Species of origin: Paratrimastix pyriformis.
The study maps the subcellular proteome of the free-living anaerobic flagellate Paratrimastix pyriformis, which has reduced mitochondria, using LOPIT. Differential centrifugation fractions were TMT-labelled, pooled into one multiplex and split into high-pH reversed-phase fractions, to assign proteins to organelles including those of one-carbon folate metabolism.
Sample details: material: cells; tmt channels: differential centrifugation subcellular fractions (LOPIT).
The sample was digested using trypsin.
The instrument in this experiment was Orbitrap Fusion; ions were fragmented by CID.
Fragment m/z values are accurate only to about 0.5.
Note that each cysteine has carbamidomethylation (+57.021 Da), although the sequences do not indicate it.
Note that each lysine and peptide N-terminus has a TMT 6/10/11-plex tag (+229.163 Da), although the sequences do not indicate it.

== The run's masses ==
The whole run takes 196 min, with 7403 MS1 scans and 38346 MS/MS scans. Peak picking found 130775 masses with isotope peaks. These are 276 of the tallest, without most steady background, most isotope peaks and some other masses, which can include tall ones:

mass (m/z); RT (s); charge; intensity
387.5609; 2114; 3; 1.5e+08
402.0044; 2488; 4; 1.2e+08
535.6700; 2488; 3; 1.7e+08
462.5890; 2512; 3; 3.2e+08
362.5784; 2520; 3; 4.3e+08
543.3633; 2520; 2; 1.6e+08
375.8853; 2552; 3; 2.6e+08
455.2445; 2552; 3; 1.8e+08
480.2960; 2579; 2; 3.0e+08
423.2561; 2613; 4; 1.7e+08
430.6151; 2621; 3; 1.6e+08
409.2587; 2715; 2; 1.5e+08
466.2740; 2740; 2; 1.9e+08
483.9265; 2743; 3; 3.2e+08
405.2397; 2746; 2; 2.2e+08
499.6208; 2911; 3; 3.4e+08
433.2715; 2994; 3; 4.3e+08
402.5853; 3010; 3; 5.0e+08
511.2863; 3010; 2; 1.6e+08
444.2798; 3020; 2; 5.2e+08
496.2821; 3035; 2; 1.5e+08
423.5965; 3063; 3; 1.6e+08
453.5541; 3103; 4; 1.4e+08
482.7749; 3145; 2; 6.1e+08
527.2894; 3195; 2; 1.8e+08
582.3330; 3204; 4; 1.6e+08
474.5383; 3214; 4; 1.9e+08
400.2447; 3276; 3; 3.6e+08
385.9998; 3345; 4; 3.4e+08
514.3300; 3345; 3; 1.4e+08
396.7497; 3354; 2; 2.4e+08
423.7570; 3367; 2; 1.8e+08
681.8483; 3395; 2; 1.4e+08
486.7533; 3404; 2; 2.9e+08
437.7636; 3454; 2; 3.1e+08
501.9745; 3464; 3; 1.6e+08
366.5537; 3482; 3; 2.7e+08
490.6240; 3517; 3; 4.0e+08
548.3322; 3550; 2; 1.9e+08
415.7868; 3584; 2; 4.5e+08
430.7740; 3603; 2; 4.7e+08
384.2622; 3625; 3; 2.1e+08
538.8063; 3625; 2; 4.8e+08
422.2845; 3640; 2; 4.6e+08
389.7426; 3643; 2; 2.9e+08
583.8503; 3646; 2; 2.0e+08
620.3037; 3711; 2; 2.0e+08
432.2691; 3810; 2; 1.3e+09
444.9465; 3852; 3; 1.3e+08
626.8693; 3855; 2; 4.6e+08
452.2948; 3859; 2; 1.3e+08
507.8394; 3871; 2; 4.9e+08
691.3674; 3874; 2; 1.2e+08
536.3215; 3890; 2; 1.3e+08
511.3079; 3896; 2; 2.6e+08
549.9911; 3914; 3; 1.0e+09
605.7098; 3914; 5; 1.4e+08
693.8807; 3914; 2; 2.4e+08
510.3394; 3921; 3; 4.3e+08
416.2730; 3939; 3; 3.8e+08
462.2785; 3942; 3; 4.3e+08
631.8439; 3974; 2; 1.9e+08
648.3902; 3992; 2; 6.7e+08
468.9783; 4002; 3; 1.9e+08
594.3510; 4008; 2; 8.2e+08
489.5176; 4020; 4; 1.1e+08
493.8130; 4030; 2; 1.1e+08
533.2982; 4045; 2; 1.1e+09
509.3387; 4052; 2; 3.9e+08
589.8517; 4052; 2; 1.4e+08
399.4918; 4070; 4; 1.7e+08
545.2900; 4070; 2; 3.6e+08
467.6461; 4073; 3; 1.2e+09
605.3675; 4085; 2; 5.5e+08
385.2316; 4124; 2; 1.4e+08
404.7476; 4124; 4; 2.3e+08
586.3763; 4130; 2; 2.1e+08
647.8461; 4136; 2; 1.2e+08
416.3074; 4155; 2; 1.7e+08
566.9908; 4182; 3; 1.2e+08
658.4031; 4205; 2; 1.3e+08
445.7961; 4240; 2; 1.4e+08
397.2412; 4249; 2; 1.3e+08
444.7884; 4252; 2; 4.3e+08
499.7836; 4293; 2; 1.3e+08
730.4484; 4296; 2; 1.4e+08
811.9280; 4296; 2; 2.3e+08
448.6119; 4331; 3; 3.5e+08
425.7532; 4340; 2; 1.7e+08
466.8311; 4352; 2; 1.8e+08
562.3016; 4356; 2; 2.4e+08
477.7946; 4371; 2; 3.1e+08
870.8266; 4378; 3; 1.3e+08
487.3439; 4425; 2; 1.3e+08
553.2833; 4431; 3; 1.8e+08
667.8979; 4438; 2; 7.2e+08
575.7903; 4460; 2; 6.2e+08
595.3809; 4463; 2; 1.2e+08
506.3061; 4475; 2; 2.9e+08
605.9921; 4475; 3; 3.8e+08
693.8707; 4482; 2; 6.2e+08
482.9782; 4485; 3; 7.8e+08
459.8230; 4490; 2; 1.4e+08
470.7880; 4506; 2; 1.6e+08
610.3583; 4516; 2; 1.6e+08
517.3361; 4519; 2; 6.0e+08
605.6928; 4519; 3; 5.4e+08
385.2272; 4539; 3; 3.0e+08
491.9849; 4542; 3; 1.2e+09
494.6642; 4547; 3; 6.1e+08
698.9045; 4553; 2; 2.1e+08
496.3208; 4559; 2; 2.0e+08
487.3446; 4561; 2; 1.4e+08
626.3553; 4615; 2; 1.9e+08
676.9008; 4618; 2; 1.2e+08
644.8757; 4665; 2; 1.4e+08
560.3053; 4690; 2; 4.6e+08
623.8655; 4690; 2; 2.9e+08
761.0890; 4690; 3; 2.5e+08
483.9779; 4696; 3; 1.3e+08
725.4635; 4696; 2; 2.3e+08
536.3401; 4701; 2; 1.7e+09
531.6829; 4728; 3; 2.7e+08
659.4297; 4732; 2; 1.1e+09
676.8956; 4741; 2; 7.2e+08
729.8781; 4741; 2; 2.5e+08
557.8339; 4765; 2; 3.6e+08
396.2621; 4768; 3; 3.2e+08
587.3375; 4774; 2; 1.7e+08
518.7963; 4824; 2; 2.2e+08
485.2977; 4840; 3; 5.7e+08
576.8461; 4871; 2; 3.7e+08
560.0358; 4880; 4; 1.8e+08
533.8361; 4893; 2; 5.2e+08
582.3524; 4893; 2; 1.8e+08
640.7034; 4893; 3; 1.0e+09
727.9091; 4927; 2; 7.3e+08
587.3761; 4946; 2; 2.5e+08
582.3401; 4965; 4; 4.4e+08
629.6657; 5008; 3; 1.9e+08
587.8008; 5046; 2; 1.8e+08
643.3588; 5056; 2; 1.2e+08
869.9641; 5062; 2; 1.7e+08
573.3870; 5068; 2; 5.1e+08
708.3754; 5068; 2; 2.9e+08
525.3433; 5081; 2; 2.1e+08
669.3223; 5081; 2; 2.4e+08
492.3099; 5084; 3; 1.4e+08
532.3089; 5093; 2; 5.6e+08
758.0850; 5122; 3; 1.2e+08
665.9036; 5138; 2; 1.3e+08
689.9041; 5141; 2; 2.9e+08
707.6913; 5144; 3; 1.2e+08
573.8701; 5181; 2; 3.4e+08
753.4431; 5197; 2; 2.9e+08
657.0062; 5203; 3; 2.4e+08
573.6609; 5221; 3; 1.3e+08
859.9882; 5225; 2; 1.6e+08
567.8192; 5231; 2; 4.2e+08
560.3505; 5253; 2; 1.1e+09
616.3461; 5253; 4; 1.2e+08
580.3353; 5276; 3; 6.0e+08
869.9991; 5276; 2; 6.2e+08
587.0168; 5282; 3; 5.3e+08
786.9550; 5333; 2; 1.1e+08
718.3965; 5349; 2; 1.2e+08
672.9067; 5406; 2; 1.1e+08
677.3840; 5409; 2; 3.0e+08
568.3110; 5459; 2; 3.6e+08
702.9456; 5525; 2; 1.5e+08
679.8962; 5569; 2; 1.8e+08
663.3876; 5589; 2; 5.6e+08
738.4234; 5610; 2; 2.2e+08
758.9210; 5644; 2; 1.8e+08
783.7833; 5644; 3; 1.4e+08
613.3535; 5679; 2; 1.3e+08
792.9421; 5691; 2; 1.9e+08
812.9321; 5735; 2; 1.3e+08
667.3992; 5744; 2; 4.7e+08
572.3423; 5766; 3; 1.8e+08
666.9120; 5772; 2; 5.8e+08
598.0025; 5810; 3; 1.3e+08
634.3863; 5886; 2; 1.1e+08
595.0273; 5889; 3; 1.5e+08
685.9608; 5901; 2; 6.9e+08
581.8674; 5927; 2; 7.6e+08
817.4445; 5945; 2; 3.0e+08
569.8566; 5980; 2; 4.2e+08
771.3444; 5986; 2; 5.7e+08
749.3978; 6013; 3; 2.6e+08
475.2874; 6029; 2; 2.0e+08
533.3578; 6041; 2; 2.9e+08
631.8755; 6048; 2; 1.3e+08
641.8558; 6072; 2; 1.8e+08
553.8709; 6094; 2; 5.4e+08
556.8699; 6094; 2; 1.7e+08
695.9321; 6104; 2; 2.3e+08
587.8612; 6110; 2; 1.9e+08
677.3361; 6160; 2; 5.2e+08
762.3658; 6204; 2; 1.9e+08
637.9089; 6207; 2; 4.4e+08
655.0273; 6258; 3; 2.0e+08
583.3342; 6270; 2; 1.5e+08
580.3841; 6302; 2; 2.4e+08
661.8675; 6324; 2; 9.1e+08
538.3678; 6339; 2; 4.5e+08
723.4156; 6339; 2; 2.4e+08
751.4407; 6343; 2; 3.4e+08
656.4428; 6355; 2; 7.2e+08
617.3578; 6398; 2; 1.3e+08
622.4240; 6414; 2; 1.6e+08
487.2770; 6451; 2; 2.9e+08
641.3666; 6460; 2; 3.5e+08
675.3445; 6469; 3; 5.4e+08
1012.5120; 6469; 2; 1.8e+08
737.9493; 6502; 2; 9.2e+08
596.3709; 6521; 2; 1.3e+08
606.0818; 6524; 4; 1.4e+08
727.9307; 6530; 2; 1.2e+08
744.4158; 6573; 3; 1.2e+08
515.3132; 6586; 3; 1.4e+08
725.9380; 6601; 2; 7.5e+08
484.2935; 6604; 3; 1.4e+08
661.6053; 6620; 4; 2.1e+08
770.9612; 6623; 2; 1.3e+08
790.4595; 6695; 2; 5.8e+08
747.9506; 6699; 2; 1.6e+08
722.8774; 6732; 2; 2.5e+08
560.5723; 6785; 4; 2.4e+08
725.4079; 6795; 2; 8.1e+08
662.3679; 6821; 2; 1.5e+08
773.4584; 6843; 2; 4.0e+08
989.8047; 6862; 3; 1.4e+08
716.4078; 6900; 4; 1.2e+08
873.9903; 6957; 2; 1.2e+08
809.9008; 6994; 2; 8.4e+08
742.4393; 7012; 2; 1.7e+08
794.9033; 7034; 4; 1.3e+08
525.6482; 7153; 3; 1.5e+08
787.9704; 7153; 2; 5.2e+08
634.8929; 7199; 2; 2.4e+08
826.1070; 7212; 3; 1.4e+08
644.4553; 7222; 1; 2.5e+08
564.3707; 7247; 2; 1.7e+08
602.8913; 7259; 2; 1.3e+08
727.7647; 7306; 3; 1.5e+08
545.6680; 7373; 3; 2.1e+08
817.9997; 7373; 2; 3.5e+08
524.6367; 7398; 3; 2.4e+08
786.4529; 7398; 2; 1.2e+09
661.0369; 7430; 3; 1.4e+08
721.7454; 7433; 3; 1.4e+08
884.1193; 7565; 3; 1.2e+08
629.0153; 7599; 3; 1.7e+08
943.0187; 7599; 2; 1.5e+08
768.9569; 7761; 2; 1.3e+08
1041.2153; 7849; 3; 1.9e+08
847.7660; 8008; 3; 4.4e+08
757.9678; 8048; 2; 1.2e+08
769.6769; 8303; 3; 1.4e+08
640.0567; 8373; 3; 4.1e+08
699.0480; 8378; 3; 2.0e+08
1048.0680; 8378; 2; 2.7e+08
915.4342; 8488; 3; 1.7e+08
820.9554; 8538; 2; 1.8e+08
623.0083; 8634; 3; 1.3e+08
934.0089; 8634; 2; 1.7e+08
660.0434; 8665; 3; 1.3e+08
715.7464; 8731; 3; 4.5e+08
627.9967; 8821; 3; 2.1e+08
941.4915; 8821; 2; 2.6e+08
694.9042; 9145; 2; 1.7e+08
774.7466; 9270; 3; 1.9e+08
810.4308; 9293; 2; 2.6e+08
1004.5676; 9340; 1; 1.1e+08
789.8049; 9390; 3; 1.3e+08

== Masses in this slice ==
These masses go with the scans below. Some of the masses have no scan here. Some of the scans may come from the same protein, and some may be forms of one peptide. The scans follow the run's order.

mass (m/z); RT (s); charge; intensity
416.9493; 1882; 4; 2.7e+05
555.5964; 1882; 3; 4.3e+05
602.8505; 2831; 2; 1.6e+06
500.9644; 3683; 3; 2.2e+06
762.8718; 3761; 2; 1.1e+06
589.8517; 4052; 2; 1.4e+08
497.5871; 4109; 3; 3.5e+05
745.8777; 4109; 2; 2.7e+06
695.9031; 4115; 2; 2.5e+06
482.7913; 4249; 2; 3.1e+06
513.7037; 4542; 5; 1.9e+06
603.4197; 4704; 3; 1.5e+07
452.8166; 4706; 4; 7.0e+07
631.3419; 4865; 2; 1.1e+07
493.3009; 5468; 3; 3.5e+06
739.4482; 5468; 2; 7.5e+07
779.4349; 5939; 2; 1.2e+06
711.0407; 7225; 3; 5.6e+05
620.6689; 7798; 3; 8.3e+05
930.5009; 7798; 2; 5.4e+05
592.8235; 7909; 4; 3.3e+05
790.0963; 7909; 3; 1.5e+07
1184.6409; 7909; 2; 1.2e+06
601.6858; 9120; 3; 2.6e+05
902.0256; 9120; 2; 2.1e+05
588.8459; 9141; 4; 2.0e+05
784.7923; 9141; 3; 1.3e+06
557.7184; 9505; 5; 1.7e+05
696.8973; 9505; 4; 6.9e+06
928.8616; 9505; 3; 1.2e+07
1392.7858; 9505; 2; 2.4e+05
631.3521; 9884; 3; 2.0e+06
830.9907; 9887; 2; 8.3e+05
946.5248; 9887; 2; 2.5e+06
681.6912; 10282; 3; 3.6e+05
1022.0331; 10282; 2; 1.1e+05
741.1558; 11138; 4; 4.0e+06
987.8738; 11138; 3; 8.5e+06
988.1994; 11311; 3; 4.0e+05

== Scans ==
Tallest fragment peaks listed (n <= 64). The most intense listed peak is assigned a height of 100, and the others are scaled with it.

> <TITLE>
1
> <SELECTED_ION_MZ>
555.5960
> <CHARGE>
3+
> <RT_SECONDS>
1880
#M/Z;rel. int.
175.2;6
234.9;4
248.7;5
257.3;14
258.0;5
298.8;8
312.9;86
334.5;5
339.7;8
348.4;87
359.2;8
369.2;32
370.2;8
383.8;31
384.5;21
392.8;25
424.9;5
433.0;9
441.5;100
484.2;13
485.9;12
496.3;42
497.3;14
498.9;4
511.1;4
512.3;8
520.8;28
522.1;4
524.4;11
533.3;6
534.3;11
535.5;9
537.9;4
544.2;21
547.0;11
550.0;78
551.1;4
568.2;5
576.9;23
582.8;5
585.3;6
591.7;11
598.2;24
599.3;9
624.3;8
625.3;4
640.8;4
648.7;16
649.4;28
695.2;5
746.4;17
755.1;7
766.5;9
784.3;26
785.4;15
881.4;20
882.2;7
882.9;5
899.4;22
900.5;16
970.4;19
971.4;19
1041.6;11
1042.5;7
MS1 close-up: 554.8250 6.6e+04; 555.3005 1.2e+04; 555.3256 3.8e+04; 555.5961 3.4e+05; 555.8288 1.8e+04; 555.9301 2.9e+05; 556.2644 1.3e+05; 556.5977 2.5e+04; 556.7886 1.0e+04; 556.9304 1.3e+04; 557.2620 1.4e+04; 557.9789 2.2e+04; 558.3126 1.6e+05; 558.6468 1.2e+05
Peptide candidates: {"EHQAADWNDGHR": "firm"}
Protein: MYND-type domain-containing protein (PAPYR_369, A0ABQ8UVK3)
Identified fragments:
175.2  y1
369.2  y3
484.2  y4
598.2  y5
784.3  y6
392.8  y6^2
899.4  y7
970.4  y8
485.9  y8^2
1041.6  y9
585.3  y10^2
359.2  b1
496.3  b2
248.7  b2^2
624.3  b3
312.9  b3^2
766.5  b5
383.8  b5^2
881.4  b6
441.5  b6^2
534.3  b7^2
591.7  b8^2
648.7  b9^2
512.3  y9-H2O^2
370.2  y3 isotope
497.3  b2 isotope
599.3  y5 isotope
625.3  b3 isotope
785.4  y6 isotope
882.2  b6 isotope
900.5  y7 isotope
1042.5  y9 isotope

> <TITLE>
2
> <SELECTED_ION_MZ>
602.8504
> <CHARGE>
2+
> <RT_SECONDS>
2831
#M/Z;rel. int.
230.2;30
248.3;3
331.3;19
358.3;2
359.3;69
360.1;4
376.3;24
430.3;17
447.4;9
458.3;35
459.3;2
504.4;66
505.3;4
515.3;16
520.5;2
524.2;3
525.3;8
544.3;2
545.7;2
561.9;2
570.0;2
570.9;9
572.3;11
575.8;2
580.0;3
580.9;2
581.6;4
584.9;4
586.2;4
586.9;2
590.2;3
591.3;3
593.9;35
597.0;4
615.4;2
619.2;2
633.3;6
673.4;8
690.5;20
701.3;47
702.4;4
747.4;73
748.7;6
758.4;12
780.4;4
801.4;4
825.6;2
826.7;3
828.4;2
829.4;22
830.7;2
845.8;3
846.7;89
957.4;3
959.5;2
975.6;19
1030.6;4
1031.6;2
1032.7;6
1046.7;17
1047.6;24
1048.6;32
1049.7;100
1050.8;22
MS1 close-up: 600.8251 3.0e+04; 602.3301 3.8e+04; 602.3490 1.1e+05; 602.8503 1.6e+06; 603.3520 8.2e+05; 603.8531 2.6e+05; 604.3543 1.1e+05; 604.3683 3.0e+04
Peptide candidates: {"EVGGEGAK": "firm"}
Protein: Acetyl-CoA synthetase (PAPYR_6378, A0ABQ8UIG0)
Identified fragments:
376.3  y1
447.4  y2
504.4  y3
633.3  y4
690.5  y5
747.4  y6
846.7  y7
359.3  b1
458.3  b2
515.3  b3
572.3  b4
701.3  b5
758.4  b6
829.4  b7
358.3  y1-H2O
615.4  y4-H2O
331.3  a1
430.3  a2 or y2-NH3
673.4  y5-NH3 or a5
593.9  prec-H2O^2
459.3  b2 isotope
505.3  y3 isotope
702.4  b5 isotope

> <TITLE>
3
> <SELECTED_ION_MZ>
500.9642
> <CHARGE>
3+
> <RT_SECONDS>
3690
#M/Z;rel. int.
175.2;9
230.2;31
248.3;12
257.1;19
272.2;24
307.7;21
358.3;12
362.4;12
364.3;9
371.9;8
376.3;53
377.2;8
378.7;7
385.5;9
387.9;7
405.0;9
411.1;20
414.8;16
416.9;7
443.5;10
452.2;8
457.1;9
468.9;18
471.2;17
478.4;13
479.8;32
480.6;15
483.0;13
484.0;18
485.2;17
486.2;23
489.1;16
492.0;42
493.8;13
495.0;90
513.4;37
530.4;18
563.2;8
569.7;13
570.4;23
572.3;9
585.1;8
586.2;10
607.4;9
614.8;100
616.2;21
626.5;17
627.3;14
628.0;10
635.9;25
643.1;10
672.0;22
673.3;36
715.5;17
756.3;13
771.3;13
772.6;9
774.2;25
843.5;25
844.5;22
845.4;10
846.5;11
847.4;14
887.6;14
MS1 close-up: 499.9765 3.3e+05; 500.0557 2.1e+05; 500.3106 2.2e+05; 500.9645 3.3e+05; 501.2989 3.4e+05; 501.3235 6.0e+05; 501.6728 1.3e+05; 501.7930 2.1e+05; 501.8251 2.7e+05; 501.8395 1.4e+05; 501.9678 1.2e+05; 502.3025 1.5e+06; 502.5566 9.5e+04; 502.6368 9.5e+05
Peptide candidates: {"LNSETITHK": "firm"}
Protein: Acetyl-CoA synthetase (PAPYR_6378, A0ABQ8UIG0)
Identified fragments:
376.3  y1
513.4  y2
364.3  y4^2
414.8  y5^2
479.8  y6^2
673.3  b4
387.9  b5^2
563.2  b8^2
358.3  y1-H2O
378.7  b5-H2O^2
377.2  y1 isotope

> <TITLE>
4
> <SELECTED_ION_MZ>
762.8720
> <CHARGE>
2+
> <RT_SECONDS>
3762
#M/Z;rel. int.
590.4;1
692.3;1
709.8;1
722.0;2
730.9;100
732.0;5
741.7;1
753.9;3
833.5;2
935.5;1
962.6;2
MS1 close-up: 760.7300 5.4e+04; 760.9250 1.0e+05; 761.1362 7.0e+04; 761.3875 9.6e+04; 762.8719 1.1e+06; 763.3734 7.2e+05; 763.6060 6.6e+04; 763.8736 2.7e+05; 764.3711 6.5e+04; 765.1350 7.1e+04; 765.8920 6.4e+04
Peptide candidates: {"SCIGGEEM(ox)LGAR": "good"}
Protein: Acetyl-CoA synthetase (PAPYR_6378, A0ABQ8UIG0)
Identified fragments:
833.5  b6
753.9  prec-H2O^2

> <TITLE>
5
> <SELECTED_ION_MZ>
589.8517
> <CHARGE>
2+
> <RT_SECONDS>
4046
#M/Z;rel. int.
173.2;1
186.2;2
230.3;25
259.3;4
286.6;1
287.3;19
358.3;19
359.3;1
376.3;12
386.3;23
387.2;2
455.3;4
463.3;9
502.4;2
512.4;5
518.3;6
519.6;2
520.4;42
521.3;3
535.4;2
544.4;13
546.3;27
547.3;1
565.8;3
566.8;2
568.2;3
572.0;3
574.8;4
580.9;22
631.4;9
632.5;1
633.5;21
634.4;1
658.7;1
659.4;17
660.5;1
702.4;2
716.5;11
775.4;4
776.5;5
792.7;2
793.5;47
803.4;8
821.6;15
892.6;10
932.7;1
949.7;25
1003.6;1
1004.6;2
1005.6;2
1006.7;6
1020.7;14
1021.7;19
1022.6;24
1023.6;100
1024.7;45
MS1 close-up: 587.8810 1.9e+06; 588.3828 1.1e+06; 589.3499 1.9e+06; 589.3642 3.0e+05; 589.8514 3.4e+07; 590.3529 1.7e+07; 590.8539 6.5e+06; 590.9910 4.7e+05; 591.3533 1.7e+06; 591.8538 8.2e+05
Peptide candidates: {"GVCLGSK": "firm"}
Protein: Acetyl-CoA synthetase (PAPYR_6378, A0ABQ8UIG0)
Identified fragments:
376.3  y1
463.3  y2
520.4  y3
633.5  y4
793.5  y5
892.6  y6
287.3  b1
386.3  b2
546.3  b3
659.4  b4
716.5  b5
803.4  b6
776.5  y5-NH3
259.3  a1
518.3  a3
631.4  a4
358.3  a2 or y1-H2O
580.9  prec-H2O^2
387.2  b2 isotope
521.3  y3 isotope
547.3  b3 isotope
634.4  y4 isotope
660.5  b4 isotope

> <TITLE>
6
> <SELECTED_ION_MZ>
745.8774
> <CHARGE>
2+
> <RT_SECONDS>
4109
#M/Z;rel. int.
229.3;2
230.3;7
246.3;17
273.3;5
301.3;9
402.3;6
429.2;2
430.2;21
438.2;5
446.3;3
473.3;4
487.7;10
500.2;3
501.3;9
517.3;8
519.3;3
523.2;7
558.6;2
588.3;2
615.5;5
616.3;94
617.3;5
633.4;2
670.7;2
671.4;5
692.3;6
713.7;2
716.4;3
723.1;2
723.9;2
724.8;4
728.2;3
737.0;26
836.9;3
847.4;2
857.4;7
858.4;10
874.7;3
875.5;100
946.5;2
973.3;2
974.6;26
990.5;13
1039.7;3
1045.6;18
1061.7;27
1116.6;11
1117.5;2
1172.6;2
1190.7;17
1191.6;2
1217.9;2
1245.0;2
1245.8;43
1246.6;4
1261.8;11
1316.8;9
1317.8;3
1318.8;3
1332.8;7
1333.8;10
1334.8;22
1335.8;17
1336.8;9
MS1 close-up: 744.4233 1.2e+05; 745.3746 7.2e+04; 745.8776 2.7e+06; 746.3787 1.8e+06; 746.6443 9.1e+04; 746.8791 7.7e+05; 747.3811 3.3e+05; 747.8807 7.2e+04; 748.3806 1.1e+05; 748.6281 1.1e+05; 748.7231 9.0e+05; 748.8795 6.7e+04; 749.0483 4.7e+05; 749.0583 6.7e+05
Peptide candidates: {"AEADQMVAAEAR": "firm"}
Protein: MYND-type domain-containing protein (PAPYR_369, A0ABQ8UVK3)
Identified fragments:
246.3  y2
446.3  y4
517.3  y5
875.5  y8
990.5  y9
1061.7  y10
1190.7  y11
301.3  b1
430.2  b2
501.3  b3
974.6  b7
1045.6  b8
1116.6  b9
1245.8  b10
1316.8  b11
1172.6  y11-H2O
858.4  b6-NH3
273.3  a1
402.3  a2
473.3  a3
716.4  a5
616.3  y6 or b4
737.0  prec-H2O^2
1117.5  b9 isotope
1191.6  y11 isotope
1246.6  b10 isotope
1317.8  b11 isotope

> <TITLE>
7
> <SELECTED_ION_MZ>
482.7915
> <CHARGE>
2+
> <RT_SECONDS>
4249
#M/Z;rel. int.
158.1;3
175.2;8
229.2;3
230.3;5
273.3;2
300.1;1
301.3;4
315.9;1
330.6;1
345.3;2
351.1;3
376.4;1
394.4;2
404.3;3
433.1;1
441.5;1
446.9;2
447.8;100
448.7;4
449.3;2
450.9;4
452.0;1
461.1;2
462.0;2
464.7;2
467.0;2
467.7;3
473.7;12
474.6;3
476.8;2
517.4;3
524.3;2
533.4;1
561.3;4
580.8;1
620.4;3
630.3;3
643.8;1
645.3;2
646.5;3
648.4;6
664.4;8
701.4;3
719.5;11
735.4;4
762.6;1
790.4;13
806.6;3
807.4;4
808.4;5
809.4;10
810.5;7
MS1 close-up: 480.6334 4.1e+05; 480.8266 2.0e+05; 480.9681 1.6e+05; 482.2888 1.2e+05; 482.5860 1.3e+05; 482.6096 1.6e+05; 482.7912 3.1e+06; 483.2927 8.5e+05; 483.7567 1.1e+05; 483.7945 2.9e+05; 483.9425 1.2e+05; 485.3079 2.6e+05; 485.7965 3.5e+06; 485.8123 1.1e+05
Peptide candidates: {"AFLSAAR": "firm"}
Protein: Acetyl-CoA synthetase (PAPYR_6378, A0ABQ8UIG0)
Identified fragments:
175.2  y1
404.3  y4
517.4  y5
664.4  y6
301.3  b1
561.3  b3
648.4  b4
719.5  b5
790.4  b6
158.1  y1-NH3
229.2  y2-NH3
701.4  b5-H2O
273.3  a1
620.4  a4
473.7  prec-H2O^2

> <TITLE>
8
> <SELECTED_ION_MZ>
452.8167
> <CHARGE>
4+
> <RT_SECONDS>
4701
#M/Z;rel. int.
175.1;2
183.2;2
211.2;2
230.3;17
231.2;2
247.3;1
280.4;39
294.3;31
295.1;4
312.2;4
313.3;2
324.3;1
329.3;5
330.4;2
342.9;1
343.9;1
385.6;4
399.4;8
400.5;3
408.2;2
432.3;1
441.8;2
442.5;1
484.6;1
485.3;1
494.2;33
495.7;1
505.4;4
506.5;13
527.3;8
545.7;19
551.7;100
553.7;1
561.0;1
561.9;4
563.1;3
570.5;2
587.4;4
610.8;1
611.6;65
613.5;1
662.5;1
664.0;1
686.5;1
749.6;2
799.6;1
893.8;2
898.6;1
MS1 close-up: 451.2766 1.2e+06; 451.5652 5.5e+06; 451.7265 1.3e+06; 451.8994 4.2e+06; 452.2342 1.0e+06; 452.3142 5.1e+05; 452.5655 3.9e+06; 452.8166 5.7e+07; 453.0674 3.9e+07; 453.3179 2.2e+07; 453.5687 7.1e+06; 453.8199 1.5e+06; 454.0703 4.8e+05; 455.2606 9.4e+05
Peptide candidates: {"KPIIVLKPGR": "firm"}
Protein: Acetyl-CoA synthetase (PAPYR_6378, A0ABQ8UIG0)
Identified fragments:
175.1  y1
329.3  y3
506.5  y7^2
611.6  y9^2
408.2  y9^3
587.4  b1
294.3  b1^2
399.4  b3^2
505.4  b5^2
561.9  b6^2
494.2  b7^3
545.7  b9^3
312.2  y3-NH3

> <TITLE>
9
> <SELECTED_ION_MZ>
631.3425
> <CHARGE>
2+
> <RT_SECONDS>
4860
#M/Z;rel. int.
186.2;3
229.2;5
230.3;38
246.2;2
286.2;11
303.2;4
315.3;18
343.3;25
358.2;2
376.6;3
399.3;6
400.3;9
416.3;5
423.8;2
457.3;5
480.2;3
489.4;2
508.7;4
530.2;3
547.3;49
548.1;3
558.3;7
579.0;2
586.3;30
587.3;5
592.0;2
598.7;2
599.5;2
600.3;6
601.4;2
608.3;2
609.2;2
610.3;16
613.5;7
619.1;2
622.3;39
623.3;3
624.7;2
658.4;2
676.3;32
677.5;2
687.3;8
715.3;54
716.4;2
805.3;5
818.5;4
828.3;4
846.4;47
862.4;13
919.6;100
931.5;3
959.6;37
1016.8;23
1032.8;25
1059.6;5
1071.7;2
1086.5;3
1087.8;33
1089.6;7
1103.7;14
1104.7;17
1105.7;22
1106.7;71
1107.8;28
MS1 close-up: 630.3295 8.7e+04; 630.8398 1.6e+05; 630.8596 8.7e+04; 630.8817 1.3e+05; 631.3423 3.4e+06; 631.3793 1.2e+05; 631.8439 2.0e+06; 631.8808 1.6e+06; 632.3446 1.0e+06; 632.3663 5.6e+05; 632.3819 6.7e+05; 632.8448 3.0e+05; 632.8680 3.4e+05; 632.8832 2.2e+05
Peptide candidates: {"IGGEEMLGAR": "firm"}
Protein: Acetyl-CoA synthetase (PAPYR_6378, A0ABQ8UIG0)
Identified fragments:
246.2  y2
303.2  y3
416.3  y4
547.3  y5
676.3  y6
805.3  y7
862.4  y8
919.6  y9
343.3  b1
400.3  b2
457.3  b3
586.3  b4
715.3  b5
846.4  b6
959.6  b7
1016.8  b8
1087.8  b9
229.2  y2-NH3
286.2  y3-NH3
399.3  y4-NH3
530.2  y5-NH3
658.4  y6-H2O
315.3  a1
558.3  a4
687.3  a5
818.5  a6
931.5  a7
1059.6  a9
622.3  prec-H2O^2
548.1  y5 isotope
587.3  b4 isotope
677.5  y6 isotope
716.4  b5 isotope

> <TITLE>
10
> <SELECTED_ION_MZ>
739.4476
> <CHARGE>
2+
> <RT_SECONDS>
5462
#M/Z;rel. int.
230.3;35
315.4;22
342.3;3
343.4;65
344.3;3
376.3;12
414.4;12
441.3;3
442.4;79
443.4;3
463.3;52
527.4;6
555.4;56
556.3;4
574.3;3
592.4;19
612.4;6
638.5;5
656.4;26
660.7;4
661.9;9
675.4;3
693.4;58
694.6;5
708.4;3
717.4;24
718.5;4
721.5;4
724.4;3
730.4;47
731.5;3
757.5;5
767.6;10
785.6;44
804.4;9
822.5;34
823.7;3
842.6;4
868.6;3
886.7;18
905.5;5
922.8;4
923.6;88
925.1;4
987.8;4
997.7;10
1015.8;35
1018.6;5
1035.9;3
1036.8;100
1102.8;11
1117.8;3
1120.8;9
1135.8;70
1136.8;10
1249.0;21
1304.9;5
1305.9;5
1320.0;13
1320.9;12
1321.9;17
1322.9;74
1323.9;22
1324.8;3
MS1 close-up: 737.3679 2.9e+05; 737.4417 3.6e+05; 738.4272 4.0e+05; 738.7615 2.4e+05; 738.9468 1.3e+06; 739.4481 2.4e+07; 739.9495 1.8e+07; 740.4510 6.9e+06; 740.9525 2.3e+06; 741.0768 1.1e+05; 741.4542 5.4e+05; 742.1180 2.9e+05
Peptide candidates: {"LVLTETESK": "firm"}
Protein: Acetyl-CoA synthetase (PAPYR_6378, A0ABQ8UIG0)
Identified fragments:
376.3  y1
463.3  y2
592.4  y3
693.4  y4
822.5  y5
923.6  y6
1036.8  y7
1135.8  y8
343.4  b1
442.4  b2
555.4  b3
656.4  b4
785.6  b5
886.7  b6
1015.8  b7
1102.8  b8
574.3  y3-H2O
675.4  y4-H2O
804.4  y5-H2O
905.5  y6-H2O
1018.6  y7-H2O
1117.8  y8-H2O
638.5  b4-H2O
767.6  b5-H2O
868.6  b6-H2O
997.7  b7-H2O
315.4  a1
414.4  a2
527.4  a3
757.5  a5
730.4  prec-H2O^2
443.4  b2 isotope
556.3  b3 isotope
1136.8  y8 isotope

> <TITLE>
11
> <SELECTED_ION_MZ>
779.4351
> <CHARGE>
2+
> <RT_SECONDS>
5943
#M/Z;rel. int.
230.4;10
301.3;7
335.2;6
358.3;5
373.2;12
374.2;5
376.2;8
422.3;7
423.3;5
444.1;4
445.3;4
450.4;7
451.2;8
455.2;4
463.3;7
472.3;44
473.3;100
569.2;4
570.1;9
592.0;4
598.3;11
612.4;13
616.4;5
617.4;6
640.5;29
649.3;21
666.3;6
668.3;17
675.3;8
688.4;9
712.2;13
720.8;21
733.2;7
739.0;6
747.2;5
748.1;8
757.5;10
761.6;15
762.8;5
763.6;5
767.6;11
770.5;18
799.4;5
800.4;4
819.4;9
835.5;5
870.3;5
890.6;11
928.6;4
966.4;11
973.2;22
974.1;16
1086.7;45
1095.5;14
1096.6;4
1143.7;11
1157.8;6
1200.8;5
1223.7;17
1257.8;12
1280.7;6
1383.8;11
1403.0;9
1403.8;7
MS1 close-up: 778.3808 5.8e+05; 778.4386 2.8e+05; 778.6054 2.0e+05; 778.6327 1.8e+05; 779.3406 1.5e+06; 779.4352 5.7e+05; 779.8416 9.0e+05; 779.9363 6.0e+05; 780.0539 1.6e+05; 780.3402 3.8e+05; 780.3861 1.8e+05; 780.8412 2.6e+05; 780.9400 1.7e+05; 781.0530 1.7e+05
Peptide candidates: {"AGGPGVMATDALIR": "firm"}
Protein: Acetyl-CoA synthetase (PAPYR_6378, A0ABQ8UIG0)
Identified fragments:
472.3  y4
688.4  y6
890.6  y8
1143.7  y11
1200.8  y12
1257.8  y13
301.3  b1
358.3  b2
668.3  b6
799.4  b7
1086.7  b10
1157.8  b11
1383.8  b13
640.5  a6
770.5  prec-H2O^2

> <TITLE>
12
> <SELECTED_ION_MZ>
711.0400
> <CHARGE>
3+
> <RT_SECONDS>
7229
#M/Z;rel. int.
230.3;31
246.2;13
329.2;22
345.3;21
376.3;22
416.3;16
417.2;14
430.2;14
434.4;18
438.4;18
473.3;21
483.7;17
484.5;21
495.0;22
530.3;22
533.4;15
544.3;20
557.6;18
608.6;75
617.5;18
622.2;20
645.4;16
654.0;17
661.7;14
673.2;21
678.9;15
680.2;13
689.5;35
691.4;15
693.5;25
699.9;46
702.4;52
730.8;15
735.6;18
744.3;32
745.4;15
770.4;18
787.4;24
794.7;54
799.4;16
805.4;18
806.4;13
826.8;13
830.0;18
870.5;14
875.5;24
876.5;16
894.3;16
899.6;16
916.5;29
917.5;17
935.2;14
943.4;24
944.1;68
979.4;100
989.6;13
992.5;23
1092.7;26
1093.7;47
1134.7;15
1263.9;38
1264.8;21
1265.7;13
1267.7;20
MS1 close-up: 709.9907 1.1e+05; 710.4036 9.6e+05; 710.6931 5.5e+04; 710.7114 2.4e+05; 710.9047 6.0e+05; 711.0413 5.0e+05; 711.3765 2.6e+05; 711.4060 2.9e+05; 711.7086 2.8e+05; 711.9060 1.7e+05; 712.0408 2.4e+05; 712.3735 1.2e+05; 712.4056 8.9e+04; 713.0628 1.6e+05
Peptide candidates: {"SDVGGVMLNIENEAQVAR": "good"}
Protein: Acetyl-CoA synthetase (PAPYR_6378, A0ABQ8UIG0)
Identified fragments:
246.2  y2
345.3  y3
473.3  y4
544.3  y5
787.4  y7
916.5  y8
645.4  b5
875.5  b7
608.6  b10^2
673.2  b11^2
794.7  b13^2
830.0  b14^2
943.4  b16^2
979.4  b17^2
770.4  y7-NH3
744.3  b6 or y13^2
876.5  b7 isotope
917.5  y8 isotope

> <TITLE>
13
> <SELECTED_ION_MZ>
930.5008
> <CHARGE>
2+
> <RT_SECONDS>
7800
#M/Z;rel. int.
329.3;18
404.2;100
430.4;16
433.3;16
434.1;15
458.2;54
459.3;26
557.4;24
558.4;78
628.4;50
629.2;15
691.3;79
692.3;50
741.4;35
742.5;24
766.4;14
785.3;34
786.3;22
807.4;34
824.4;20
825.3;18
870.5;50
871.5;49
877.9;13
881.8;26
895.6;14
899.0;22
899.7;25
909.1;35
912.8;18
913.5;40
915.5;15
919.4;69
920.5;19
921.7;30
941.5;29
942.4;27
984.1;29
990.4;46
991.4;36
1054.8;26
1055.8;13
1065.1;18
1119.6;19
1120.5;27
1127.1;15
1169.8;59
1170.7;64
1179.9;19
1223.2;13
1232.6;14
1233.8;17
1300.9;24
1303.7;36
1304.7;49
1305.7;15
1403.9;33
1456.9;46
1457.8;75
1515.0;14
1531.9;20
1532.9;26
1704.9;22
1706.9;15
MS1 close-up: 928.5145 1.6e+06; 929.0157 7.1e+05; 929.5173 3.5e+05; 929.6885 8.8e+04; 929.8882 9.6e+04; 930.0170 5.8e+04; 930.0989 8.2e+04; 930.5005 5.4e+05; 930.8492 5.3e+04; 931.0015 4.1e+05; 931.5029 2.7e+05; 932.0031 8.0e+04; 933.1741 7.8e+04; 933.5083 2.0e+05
Peptide candidates: {"VEVALEALDTADAGTR": "firm"}
Protein: MYND-type domain-containing protein (PAPYR_369, A0ABQ8UVK3)
Identified fragments:
404.2  y4
691.3  y7
919.4  y9
990.4  y10
1119.6  y11
1232.6  y12
1303.7  y13
1531.9  y15
766.4  y15^2
329.3  b1
458.2  b2
557.4  b3
628.4  b4
741.4  b5
870.5  b6
941.5  b7
1054.8  b8
1169.8  b9
1456.9  b12
430.4  a2
921.7  prec-H2O^2
629.2  b4 isotope
920.5  y9 isotope
991.4  y10 isotope
1055.8  b8 isotope

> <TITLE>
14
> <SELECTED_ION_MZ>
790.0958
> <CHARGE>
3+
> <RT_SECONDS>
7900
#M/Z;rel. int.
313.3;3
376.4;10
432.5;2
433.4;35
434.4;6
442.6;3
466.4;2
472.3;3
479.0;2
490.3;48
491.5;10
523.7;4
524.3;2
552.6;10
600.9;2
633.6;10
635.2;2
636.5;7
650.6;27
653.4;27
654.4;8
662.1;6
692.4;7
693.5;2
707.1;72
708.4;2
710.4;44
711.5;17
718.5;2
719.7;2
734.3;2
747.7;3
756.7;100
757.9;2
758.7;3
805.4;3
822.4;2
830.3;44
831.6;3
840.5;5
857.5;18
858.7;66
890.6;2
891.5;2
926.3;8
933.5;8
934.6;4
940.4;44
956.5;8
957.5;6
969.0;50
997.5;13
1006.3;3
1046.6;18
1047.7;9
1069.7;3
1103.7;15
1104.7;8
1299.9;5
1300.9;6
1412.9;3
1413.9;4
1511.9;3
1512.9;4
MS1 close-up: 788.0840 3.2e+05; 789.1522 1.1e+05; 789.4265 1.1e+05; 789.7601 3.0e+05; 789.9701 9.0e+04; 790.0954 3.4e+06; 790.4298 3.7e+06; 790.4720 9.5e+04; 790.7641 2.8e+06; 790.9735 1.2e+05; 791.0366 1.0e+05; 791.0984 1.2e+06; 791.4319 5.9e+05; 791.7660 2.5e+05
Peptide candidates: {"GATCDAQLGPVIVFGYGGK": "firm"}
Protein: Acetyl-CoA synthetase (PAPYR_6378, A0ABQ8UIG0)
Identified fragments:
376.4  y1
433.4  y2
490.3  y3
653.4  y4
710.4  y5
857.5  y6
956.5  y7
479.0  y7^2
1069.7  y8
633.6  y10^2
662.1  y11^2
1006.3  y17^2
734.3  b5
805.4  b6
933.5  b7
1046.6  b8
1103.7  b9
552.6  b9^2
600.9  b10^2
650.6  b11^2
1412.9  b12
707.1  b12^2
1511.9  b13
756.7  b13^2
830.3  b14^2
858.7  b15^2
940.4  b16^2
472.3  y3-H2O
692.4  y5-H2O
840.5  y6-NH3
434.4  y2 isotope
491.5  y3 isotope
654.4  y4 isotope
693.5  y5-H2O isotope
711.5  y5 isotope
934.6  b7 isotope
957.5  y7 isotope
1047.7  b8 isotope
1104.7  b9 isotope

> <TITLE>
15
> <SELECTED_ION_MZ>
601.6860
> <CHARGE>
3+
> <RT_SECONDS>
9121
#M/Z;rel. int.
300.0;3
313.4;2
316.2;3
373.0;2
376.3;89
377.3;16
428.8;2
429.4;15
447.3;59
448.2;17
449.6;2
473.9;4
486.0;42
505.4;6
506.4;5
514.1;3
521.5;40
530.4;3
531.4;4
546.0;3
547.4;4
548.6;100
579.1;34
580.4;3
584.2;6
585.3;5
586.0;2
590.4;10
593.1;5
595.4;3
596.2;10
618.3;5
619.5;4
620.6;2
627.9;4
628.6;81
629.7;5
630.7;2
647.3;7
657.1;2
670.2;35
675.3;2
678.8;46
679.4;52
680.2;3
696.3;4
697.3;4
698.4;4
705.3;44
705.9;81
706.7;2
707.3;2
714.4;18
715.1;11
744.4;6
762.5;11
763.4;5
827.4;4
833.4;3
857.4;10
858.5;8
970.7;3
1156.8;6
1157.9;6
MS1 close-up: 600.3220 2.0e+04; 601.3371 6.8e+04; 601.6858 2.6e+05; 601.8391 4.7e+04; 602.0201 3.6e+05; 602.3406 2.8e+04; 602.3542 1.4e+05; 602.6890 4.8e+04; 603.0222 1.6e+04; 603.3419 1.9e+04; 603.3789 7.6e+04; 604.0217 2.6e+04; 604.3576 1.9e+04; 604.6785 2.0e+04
Peptide candidates: {"AWEQILAN(deam)VTAK": "firm"}
Protein: Acetyl-CoA synthetase (PAPYR_6378, A0ABQ8UIG0)
Identified fragments:
376.3  y1
447.3  y2
548.6  y3
647.3  y4
762.5  y5
833.4  y6
473.9  y7^2
857.4  b5
970.7  b6
486.0  b6^2
521.5  b7^2
1156.8  b8
579.1  b8^2
628.6  b9^2
678.8  b10^2
714.4  b11^2
531.4  y3-NH3
670.2  b10-H2O^2
705.3  b11-H2O^2
429.4  b5^2 or y2-H2O
377.3  y1 isotope
448.2  y2 isotope
763.4  y5 isotope

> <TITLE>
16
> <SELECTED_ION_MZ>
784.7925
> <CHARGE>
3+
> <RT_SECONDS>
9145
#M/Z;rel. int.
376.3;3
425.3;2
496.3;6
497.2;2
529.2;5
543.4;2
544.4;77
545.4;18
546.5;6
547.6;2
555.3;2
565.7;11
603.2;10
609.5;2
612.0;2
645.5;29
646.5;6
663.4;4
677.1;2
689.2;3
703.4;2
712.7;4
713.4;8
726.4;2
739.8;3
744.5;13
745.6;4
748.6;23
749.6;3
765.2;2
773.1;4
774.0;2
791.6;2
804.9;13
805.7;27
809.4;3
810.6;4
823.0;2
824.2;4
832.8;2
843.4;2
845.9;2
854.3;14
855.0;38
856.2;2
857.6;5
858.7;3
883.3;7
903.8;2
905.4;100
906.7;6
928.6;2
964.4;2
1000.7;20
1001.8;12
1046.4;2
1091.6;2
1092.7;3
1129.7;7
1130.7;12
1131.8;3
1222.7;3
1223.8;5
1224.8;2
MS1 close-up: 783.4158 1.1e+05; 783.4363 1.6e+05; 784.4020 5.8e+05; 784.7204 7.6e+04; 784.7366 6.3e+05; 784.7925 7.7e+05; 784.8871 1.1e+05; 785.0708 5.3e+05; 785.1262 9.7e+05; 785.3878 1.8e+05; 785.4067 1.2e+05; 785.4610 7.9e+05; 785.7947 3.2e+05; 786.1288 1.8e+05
Peptide candidates: {"LEACPTVPDLVAIVTPAK": "firm"}
Protein: Acetyl-CoA synthetase (PAPYR_6378, A0ABQ8UIG0)
Identified fragments:
376.3  y1
544.4  y3
645.5  y4
744.5  y5
857.6  y6
928.6  y7
543.4  b3
703.4  b4
1000.7  b7
663.4  b10^2
748.6  b12^2
804.9  b13^2
854.3  b14^2
905.4  b15^2 or y15^2
545.4  y3 isotope
646.5  y4 isotope
745.6  y5 isotope
858.7  y6 isotope
1001.8  b7 isotope

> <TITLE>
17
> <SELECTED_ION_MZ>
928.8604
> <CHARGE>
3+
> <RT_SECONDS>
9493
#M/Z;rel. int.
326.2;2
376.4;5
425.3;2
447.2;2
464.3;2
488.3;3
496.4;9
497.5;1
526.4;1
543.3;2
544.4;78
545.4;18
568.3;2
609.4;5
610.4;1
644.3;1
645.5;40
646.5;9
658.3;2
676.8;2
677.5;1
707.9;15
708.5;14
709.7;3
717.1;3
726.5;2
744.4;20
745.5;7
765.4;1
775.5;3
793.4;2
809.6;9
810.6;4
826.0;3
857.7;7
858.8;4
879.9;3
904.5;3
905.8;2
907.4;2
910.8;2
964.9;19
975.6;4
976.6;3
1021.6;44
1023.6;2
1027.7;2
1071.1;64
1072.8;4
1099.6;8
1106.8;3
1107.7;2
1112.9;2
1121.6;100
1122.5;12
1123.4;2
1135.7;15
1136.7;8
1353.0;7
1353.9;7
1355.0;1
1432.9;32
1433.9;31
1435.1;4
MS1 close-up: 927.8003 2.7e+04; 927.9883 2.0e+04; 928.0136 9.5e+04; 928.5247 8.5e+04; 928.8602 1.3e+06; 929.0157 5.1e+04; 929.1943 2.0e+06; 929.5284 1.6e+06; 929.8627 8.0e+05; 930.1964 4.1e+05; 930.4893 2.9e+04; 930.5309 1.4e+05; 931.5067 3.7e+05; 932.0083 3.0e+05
Against scan 16, this peptide measures about 432.20 Da heavier. Shared peaks include that scan's y1, y3, y4, y5 and y6. Shifted by that mass, divided by the ion's charge: scan 16's b3 to 975.6 (b7 here), b4 to 1135.7 (b8 here), b7 to 1432.9 (b11 here), b10^2 to 879.9 (b14^2 here), b12^2 to 964.9 (b16^2 here).
Peptide candidates: {"AYPTLEACPTVPDLVAIVTPAK": "firm"}
Protein: Acetyl-CoA synthetase (PAPYR_6378, A0ABQ8UIG0)
Identified fragments:
376.4  y1
544.4  y3
645.5  y4
744.4  y5
857.7  y6
1027.7  y8
1353.0  y11
775.5  b5
904.5  b6
975.6  b7
1135.7  b8
1432.9  b11
717.1  b11^2
879.9  b14^2
964.9  b16^2
1121.6  b19^2
707.9  b11-H2O^2
545.4  y3 isotope
646.5  y4 isotope
745.5  y5 isotope
858.8  y6 isotope
976.6  b7 isotope
1136.7  b8 isotope
1353.9  y11 isotope
1433.9  b11 isotope

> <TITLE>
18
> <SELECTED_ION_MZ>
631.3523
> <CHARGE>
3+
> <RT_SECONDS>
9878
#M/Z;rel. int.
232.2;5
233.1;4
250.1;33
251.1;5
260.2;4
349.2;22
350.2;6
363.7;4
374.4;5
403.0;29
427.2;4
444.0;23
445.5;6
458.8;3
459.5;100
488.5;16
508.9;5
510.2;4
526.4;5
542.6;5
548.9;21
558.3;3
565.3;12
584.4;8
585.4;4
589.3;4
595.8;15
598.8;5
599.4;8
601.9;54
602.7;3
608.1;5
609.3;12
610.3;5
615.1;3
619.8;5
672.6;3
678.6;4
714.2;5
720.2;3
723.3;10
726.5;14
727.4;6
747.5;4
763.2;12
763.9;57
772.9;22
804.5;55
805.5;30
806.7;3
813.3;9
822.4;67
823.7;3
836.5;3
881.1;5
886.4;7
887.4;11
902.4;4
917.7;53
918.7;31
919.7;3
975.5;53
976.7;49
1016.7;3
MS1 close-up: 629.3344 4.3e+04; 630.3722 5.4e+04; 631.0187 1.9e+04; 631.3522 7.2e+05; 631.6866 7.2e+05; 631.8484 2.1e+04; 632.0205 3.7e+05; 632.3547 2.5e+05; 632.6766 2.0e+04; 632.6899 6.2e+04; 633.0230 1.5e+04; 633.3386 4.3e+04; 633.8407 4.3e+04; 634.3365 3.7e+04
Peptide candidates: {"VLAAYGIPTVETVVCA": "firm"}
Protein: Acetyl-CoA synthetase (PAPYR_6378, A0ABQ8UIG0)
Identified fragments:
250.1  y2
349.2  y3
975.5  y9
584.4  b4
747.5  b5
804.5  b6
403.0  b6^2
917.7  b7
459.5  b7^2
608.1  b10^2
672.6  b11^2
723.3  b12^2
772.9  b13^2
822.4  b14^2
813.3  b14-H2O^2
350.2  y3 isotope
805.5  b6 isotope
918.7  b7 isotope

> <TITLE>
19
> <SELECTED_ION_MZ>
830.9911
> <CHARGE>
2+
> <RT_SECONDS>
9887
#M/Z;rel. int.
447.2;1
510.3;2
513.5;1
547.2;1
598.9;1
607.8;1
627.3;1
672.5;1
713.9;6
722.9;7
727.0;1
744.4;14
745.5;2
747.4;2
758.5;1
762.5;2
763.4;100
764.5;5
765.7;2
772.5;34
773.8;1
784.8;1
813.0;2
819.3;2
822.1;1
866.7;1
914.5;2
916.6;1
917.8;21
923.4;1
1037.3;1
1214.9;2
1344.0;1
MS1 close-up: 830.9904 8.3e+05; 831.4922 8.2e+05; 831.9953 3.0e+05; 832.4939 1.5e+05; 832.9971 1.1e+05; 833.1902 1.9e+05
Relative to scan 18, this peptide measures about 231.07 Da lighter. The peaks in common include scan 18's b5 and b7. Moved by the same mass: scan 18's y9 to 744.4 (y7 here).
Peptide candidates: {"VLAAYGIPTVETVV": "good"}
Protein: Acetyl-CoA synthetase (PAPYR_6378, A0ABQ8UIG0)
Identified fragments:
447.2  y4
744.4  y7
747.4  b5
917.8  b7
745.5  y7 isotope

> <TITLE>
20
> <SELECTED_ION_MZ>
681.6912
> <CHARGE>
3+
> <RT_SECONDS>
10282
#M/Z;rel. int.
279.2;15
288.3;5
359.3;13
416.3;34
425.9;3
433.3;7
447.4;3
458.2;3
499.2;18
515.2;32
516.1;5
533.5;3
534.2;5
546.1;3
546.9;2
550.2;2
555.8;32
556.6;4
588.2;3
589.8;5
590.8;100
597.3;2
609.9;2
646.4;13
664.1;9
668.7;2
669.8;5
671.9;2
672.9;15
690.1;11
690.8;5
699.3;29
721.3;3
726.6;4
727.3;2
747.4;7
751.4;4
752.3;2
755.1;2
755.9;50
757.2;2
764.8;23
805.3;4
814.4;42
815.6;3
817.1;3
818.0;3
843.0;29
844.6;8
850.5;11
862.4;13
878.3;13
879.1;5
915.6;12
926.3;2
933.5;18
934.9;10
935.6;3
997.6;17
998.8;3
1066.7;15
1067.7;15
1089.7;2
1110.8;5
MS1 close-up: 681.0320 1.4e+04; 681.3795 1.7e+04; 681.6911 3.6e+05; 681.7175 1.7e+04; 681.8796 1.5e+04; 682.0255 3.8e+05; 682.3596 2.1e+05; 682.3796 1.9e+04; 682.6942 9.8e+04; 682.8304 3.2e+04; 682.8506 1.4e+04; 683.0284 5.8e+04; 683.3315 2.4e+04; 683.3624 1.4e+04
Peptide candidates: {"AWAYEFLADTMVGAIR": "firm"}
Protein: MYND-type domain-containing protein (PAPYR_369, A0ABQ8UVK3)
Identified fragments:
288.3  y2
359.3  y3
416.3  y4
515.2  y5
646.4  y6
747.4  y7
862.4  y8
933.5  y9
597.3  y11^2
850.5  b5
997.6  b6
499.2  b6^2
555.8  b7^2
699.3  b10^2
764.8  b11^2
814.4  b12^2
843.0  b13^2
878.3  b14^2
934.9  b15^2
755.9  b11-H2O^2
516.1  y5 isotope

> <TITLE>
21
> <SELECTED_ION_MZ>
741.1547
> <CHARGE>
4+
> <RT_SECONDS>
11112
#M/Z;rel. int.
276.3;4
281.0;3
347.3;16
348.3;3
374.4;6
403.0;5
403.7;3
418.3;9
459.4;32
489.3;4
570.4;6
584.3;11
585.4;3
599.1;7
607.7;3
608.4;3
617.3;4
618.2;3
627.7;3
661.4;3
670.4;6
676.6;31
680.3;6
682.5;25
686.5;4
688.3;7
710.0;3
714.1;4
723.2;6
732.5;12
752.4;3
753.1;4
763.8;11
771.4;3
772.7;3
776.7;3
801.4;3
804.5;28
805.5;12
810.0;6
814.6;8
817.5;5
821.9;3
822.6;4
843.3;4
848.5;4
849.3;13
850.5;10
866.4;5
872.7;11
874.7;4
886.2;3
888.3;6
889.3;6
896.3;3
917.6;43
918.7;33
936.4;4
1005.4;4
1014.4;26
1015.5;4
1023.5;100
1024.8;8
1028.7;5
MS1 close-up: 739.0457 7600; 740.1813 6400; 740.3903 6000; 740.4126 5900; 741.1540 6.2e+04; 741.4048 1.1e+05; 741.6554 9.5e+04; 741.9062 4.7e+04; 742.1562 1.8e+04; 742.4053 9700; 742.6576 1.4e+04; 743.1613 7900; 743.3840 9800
Relative to scan 18, this peptide measures about 1069.55 Da heavier. Shared peaks include scan 18's b4, b6, b7 and b7^2.
Peptide candidates: {"VLAAYGIPTVETVVCATVAEAQAAATR": "firm"}
Protein: Acetyl-CoA synthetase (PAPYR_6378, A0ABQ8UIG0)
Identified fragments:
276.3  y2
347.3  y3
418.3  y4
489.3  y5
617.3  y6
688.3  y7
817.5  y8
888.3  y9
710.0  y14^2
810.0  y16^2
584.3  b4
804.5  b6
917.6  b7
459.4  b7^2
763.8  b13-H2O^2
585.4  b4 isotope
805.5  b6 isotope

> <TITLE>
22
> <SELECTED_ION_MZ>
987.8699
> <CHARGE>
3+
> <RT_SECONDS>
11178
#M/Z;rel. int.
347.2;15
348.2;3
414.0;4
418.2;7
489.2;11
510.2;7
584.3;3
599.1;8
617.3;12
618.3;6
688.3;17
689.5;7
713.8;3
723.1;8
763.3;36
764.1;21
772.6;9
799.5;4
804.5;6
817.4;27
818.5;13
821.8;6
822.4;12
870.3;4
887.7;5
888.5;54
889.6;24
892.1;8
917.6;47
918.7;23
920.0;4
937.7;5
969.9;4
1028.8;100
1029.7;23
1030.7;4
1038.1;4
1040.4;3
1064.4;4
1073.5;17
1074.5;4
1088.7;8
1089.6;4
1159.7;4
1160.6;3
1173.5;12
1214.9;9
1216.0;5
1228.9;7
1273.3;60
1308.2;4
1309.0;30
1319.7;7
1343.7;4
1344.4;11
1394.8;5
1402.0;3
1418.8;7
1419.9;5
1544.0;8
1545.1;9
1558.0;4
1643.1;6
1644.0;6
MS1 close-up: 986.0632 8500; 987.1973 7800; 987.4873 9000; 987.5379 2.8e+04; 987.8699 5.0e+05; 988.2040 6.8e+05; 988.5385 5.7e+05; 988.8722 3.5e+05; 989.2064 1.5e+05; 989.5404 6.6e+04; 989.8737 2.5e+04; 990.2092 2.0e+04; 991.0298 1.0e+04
Same neutral mass as scan 21, at another charge. The peaks in common include that scan's b7, y3, y4, y5, y6, y7, y8 and y9.
Peptide candidates: {"VLAAYGIPTVETVVCATVAEAQAAATR": "firm"}
Protein: Acetyl-CoA synthetase (PAPYR_6378, A0ABQ8UIG0)
Identified fragments:
347.2  y3
418.2  y4
489.2  y5
617.3  y6
688.3  y7
817.4  y8
888.5  y9
1088.7  y11
1159.7  y12
1319.7  y13
1418.8  y14
584.3  b4
804.5  b6
917.6  b7
1214.9  b10
1544.0  b13
772.6  b13^2
1643.1  b14
822.4  b14^2
937.7  b16^2
1073.5  b19^2
1173.5  b21^2
799.5  y8-H2O
763.3  b13-H2O^2
1028.8  b18-H2O^2
618.3  y6 isotope
689.5  y7 isotope
818.5  y8 isotope
889.6  y9 isotope
918.7  b7 isotope
1089.6  y11 isotope
1160.6  y12 isotope
1216.0  b10 isotope
1419.9  y14 isotope
1545.1  b13 isotope
1644.0  b14 isotope

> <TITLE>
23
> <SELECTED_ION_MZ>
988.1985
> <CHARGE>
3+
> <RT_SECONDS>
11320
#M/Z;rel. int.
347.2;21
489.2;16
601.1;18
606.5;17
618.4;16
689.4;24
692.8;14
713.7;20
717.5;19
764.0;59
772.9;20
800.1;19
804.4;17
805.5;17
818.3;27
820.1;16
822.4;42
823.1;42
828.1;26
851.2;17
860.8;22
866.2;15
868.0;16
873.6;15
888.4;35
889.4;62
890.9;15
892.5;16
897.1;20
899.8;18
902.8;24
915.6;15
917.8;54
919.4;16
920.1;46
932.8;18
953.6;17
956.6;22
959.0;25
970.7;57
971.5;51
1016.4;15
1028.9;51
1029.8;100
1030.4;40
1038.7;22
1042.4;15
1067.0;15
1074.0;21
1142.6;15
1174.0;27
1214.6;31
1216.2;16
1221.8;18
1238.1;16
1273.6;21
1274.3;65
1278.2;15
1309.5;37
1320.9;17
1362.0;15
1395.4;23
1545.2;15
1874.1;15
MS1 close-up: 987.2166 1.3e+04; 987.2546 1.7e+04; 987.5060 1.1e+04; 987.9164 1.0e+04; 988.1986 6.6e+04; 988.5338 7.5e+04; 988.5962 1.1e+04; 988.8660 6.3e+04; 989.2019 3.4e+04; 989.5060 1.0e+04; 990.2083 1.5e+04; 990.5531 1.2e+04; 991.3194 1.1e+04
Compared with scan 21, this peptide measures about 0.98 Da heavier. Shared peaks include scan 21's b6, b7, y3 and y5.
Peptide candidates: {"VLAAYGIPTVETVVCATVAEAQ(deam)AAATR": "good"}
Protein: Acetyl-CoA synthetase (PAPYR_6378, A0ABQ8UIG0)
Identified fragments:
347.2  y3
489.2  y5
618.4  y6
689.4  y7
818.3  y8
889.4  y9
804.4  b6
917.8  b7
1214.6  b10
772.9  b13^2
822.4  b14^2
1874.1  b16
1238.1  b22^2
1273.6  b23^2
1142.6  y12-H2O
915.6  y18-H2O^2
1028.9  b18-H2O^2

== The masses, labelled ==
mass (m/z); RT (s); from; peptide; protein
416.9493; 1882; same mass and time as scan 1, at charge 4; EHQAADWNDGHR; MYND-type domain-containing protein (A0ABQ8UVK3)
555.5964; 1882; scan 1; EHQAADWNDGHR; MYND-type domain-containing protein (A0ABQ8UVK3)
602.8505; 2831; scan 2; EVGGEGAK; Acetyl-CoA synthetase (A0ABQ8UIG0)
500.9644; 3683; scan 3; LNSETITHK; Acetyl-CoA synthetase (A0ABQ8UIG0)
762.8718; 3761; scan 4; SCIGGEEM(ox)LGAR; Acetyl-CoA synthetase (A0ABQ8UIG0)
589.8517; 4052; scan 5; GVCLGSK; Acetyl-CoA synthetase (A0ABQ8UIG0)
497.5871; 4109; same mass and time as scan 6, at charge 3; AEADQMVAAEAR; MYND-type domain-containing protein (A0ABQ8UVK3)
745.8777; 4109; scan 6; AEADQMVAAEAR; MYND-type domain-containing protein (A0ABQ8UVK3)
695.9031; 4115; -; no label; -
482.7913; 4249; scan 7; AFLSAAR; Acetyl-CoA synthetase (A0ABQ8UIG0)
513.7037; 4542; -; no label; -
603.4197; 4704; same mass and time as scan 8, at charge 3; KPIIVLKPGR; Acetyl-CoA synthetase (A0ABQ8UIG0)
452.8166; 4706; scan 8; KPIIVLKPGR; Acetyl-CoA synthetase (A0ABQ8UIG0)
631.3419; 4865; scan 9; IGGEEMLGAR; Acetyl-CoA synthetase (A0ABQ8UIG0)
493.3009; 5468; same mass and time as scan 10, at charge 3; LVLTETESK; Acetyl-CoA synthetase (A0ABQ8UIG0)
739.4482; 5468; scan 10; LVLTETESK; Acetyl-CoA synthetase (A0ABQ8UIG0)
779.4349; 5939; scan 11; AGGPGVMATDALIR; Acetyl-CoA synthetase (A0ABQ8UIG0)
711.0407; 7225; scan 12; SDVGGVMLNIENEAQVAR; Acetyl-CoA synthetase (A0ABQ8UIG0)
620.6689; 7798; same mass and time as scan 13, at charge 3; VEVALEALDTADAGTR; MYND-type domain-containing protein (A0ABQ8UVK3)
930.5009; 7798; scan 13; VEVALEALDTADAGTR; MYND-type domain-containing protein (A0ABQ8UVK3)
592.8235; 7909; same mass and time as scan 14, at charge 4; GATCDAQLGPVIVFGYGGK; Acetyl-CoA synthetase (A0ABQ8UIG0)
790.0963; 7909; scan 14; GATCDAQLGPVIVFGYGGK; Acetyl-CoA synthetase (A0ABQ8UIG0)
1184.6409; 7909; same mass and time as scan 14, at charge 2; GATCDAQLGPVIVFGYGGK; Acetyl-CoA synthetase (A0ABQ8UIG0)
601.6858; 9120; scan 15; AWEQILAN(deam)VTAK; Acetyl-CoA synthetase (A0ABQ8UIG0)
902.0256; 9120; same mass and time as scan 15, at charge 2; AWEQILAN(deam)VTAK; Acetyl-CoA synthetase (A0ABQ8UIG0)
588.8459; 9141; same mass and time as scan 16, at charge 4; LEACPTVPDLVAIVTPAK; Acetyl-CoA synthetase (A0ABQ8UIG0)
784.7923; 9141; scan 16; LEACPTVPDLVAIVTPAK; Acetyl-CoA synthetase (A0ABQ8UIG0)
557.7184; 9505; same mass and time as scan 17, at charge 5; AYPTLEACPTVPDLVAIVTPAK; Acetyl-CoA synthetase (A0ABQ8UIG0)
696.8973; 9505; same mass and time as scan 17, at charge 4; AYPTLEACPTVPDLVAIVTPAK; Acetyl-CoA synthetase (A0ABQ8UIG0)
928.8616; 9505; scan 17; AYPTLEACPTVPDLVAIVTPAK; Acetyl-CoA synthetase (A0ABQ8UIG0)
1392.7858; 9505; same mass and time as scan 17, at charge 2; AYPTLEACPTVPDLVAIVTPAK; Acetyl-CoA synthetase (A0ABQ8UIG0)
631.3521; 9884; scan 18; VLAAYGIPTVETVVCA; Acetyl-CoA synthetase (A0ABQ8UIG0)
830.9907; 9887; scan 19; VLAAYGIPTVETVV; Acetyl-CoA synthetase (A0ABQ8UIG0)
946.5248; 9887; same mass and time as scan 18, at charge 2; VLAAYGIPTVETVVCA; Acetyl-CoA synthetase (A0ABQ8UIG0)
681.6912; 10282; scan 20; AWAYEFLADTMVGAIR; MYND-type domain-containing protein (A0ABQ8UVK3)
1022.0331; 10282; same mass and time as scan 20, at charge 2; AWAYEFLADTMVGAIR; MYND-type domain-containing protein (A0ABQ8UVK3)
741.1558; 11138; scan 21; VLAAYGIPTVETVVCATVAEAQAAATR; Acetyl-CoA synthetase (A0ABQ8UIG0)
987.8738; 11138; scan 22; VLAAYGIPTVETVVCATVAEAQAAATR; Acetyl-CoA synthetase (A0ABQ8UIG0)
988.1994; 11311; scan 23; VLAAYGIPTVETVVCATVAEAQ(deam)AAATR; Acetyl-CoA synthetase (A0ABQ8UIG0)

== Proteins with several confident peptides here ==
- Scans 1, 6, 13 and 20: 4 peptides of MYND-type domain-containing protein (PAPYR_369, A0ABQ8UVK3). These scans cover residues 40-51, 428-455 and 522-537 of its 643 residues.
- Scans 2, 3, 4, 5, 7, 8, 9, 10, 11, 12, 14, 15, 16, 17, 18, 19, 21, 22 and 23: 17 peptides of Acetyl-CoA synthetase (PAPYR_6378, A0ABQ8UIG0). These scans cover residues 58-79, 105-112, 225-231, 237-246, 310-323, 401-407, 413-424, 492-500, 502-528, 537-575 and 600-618 of its 901 residues.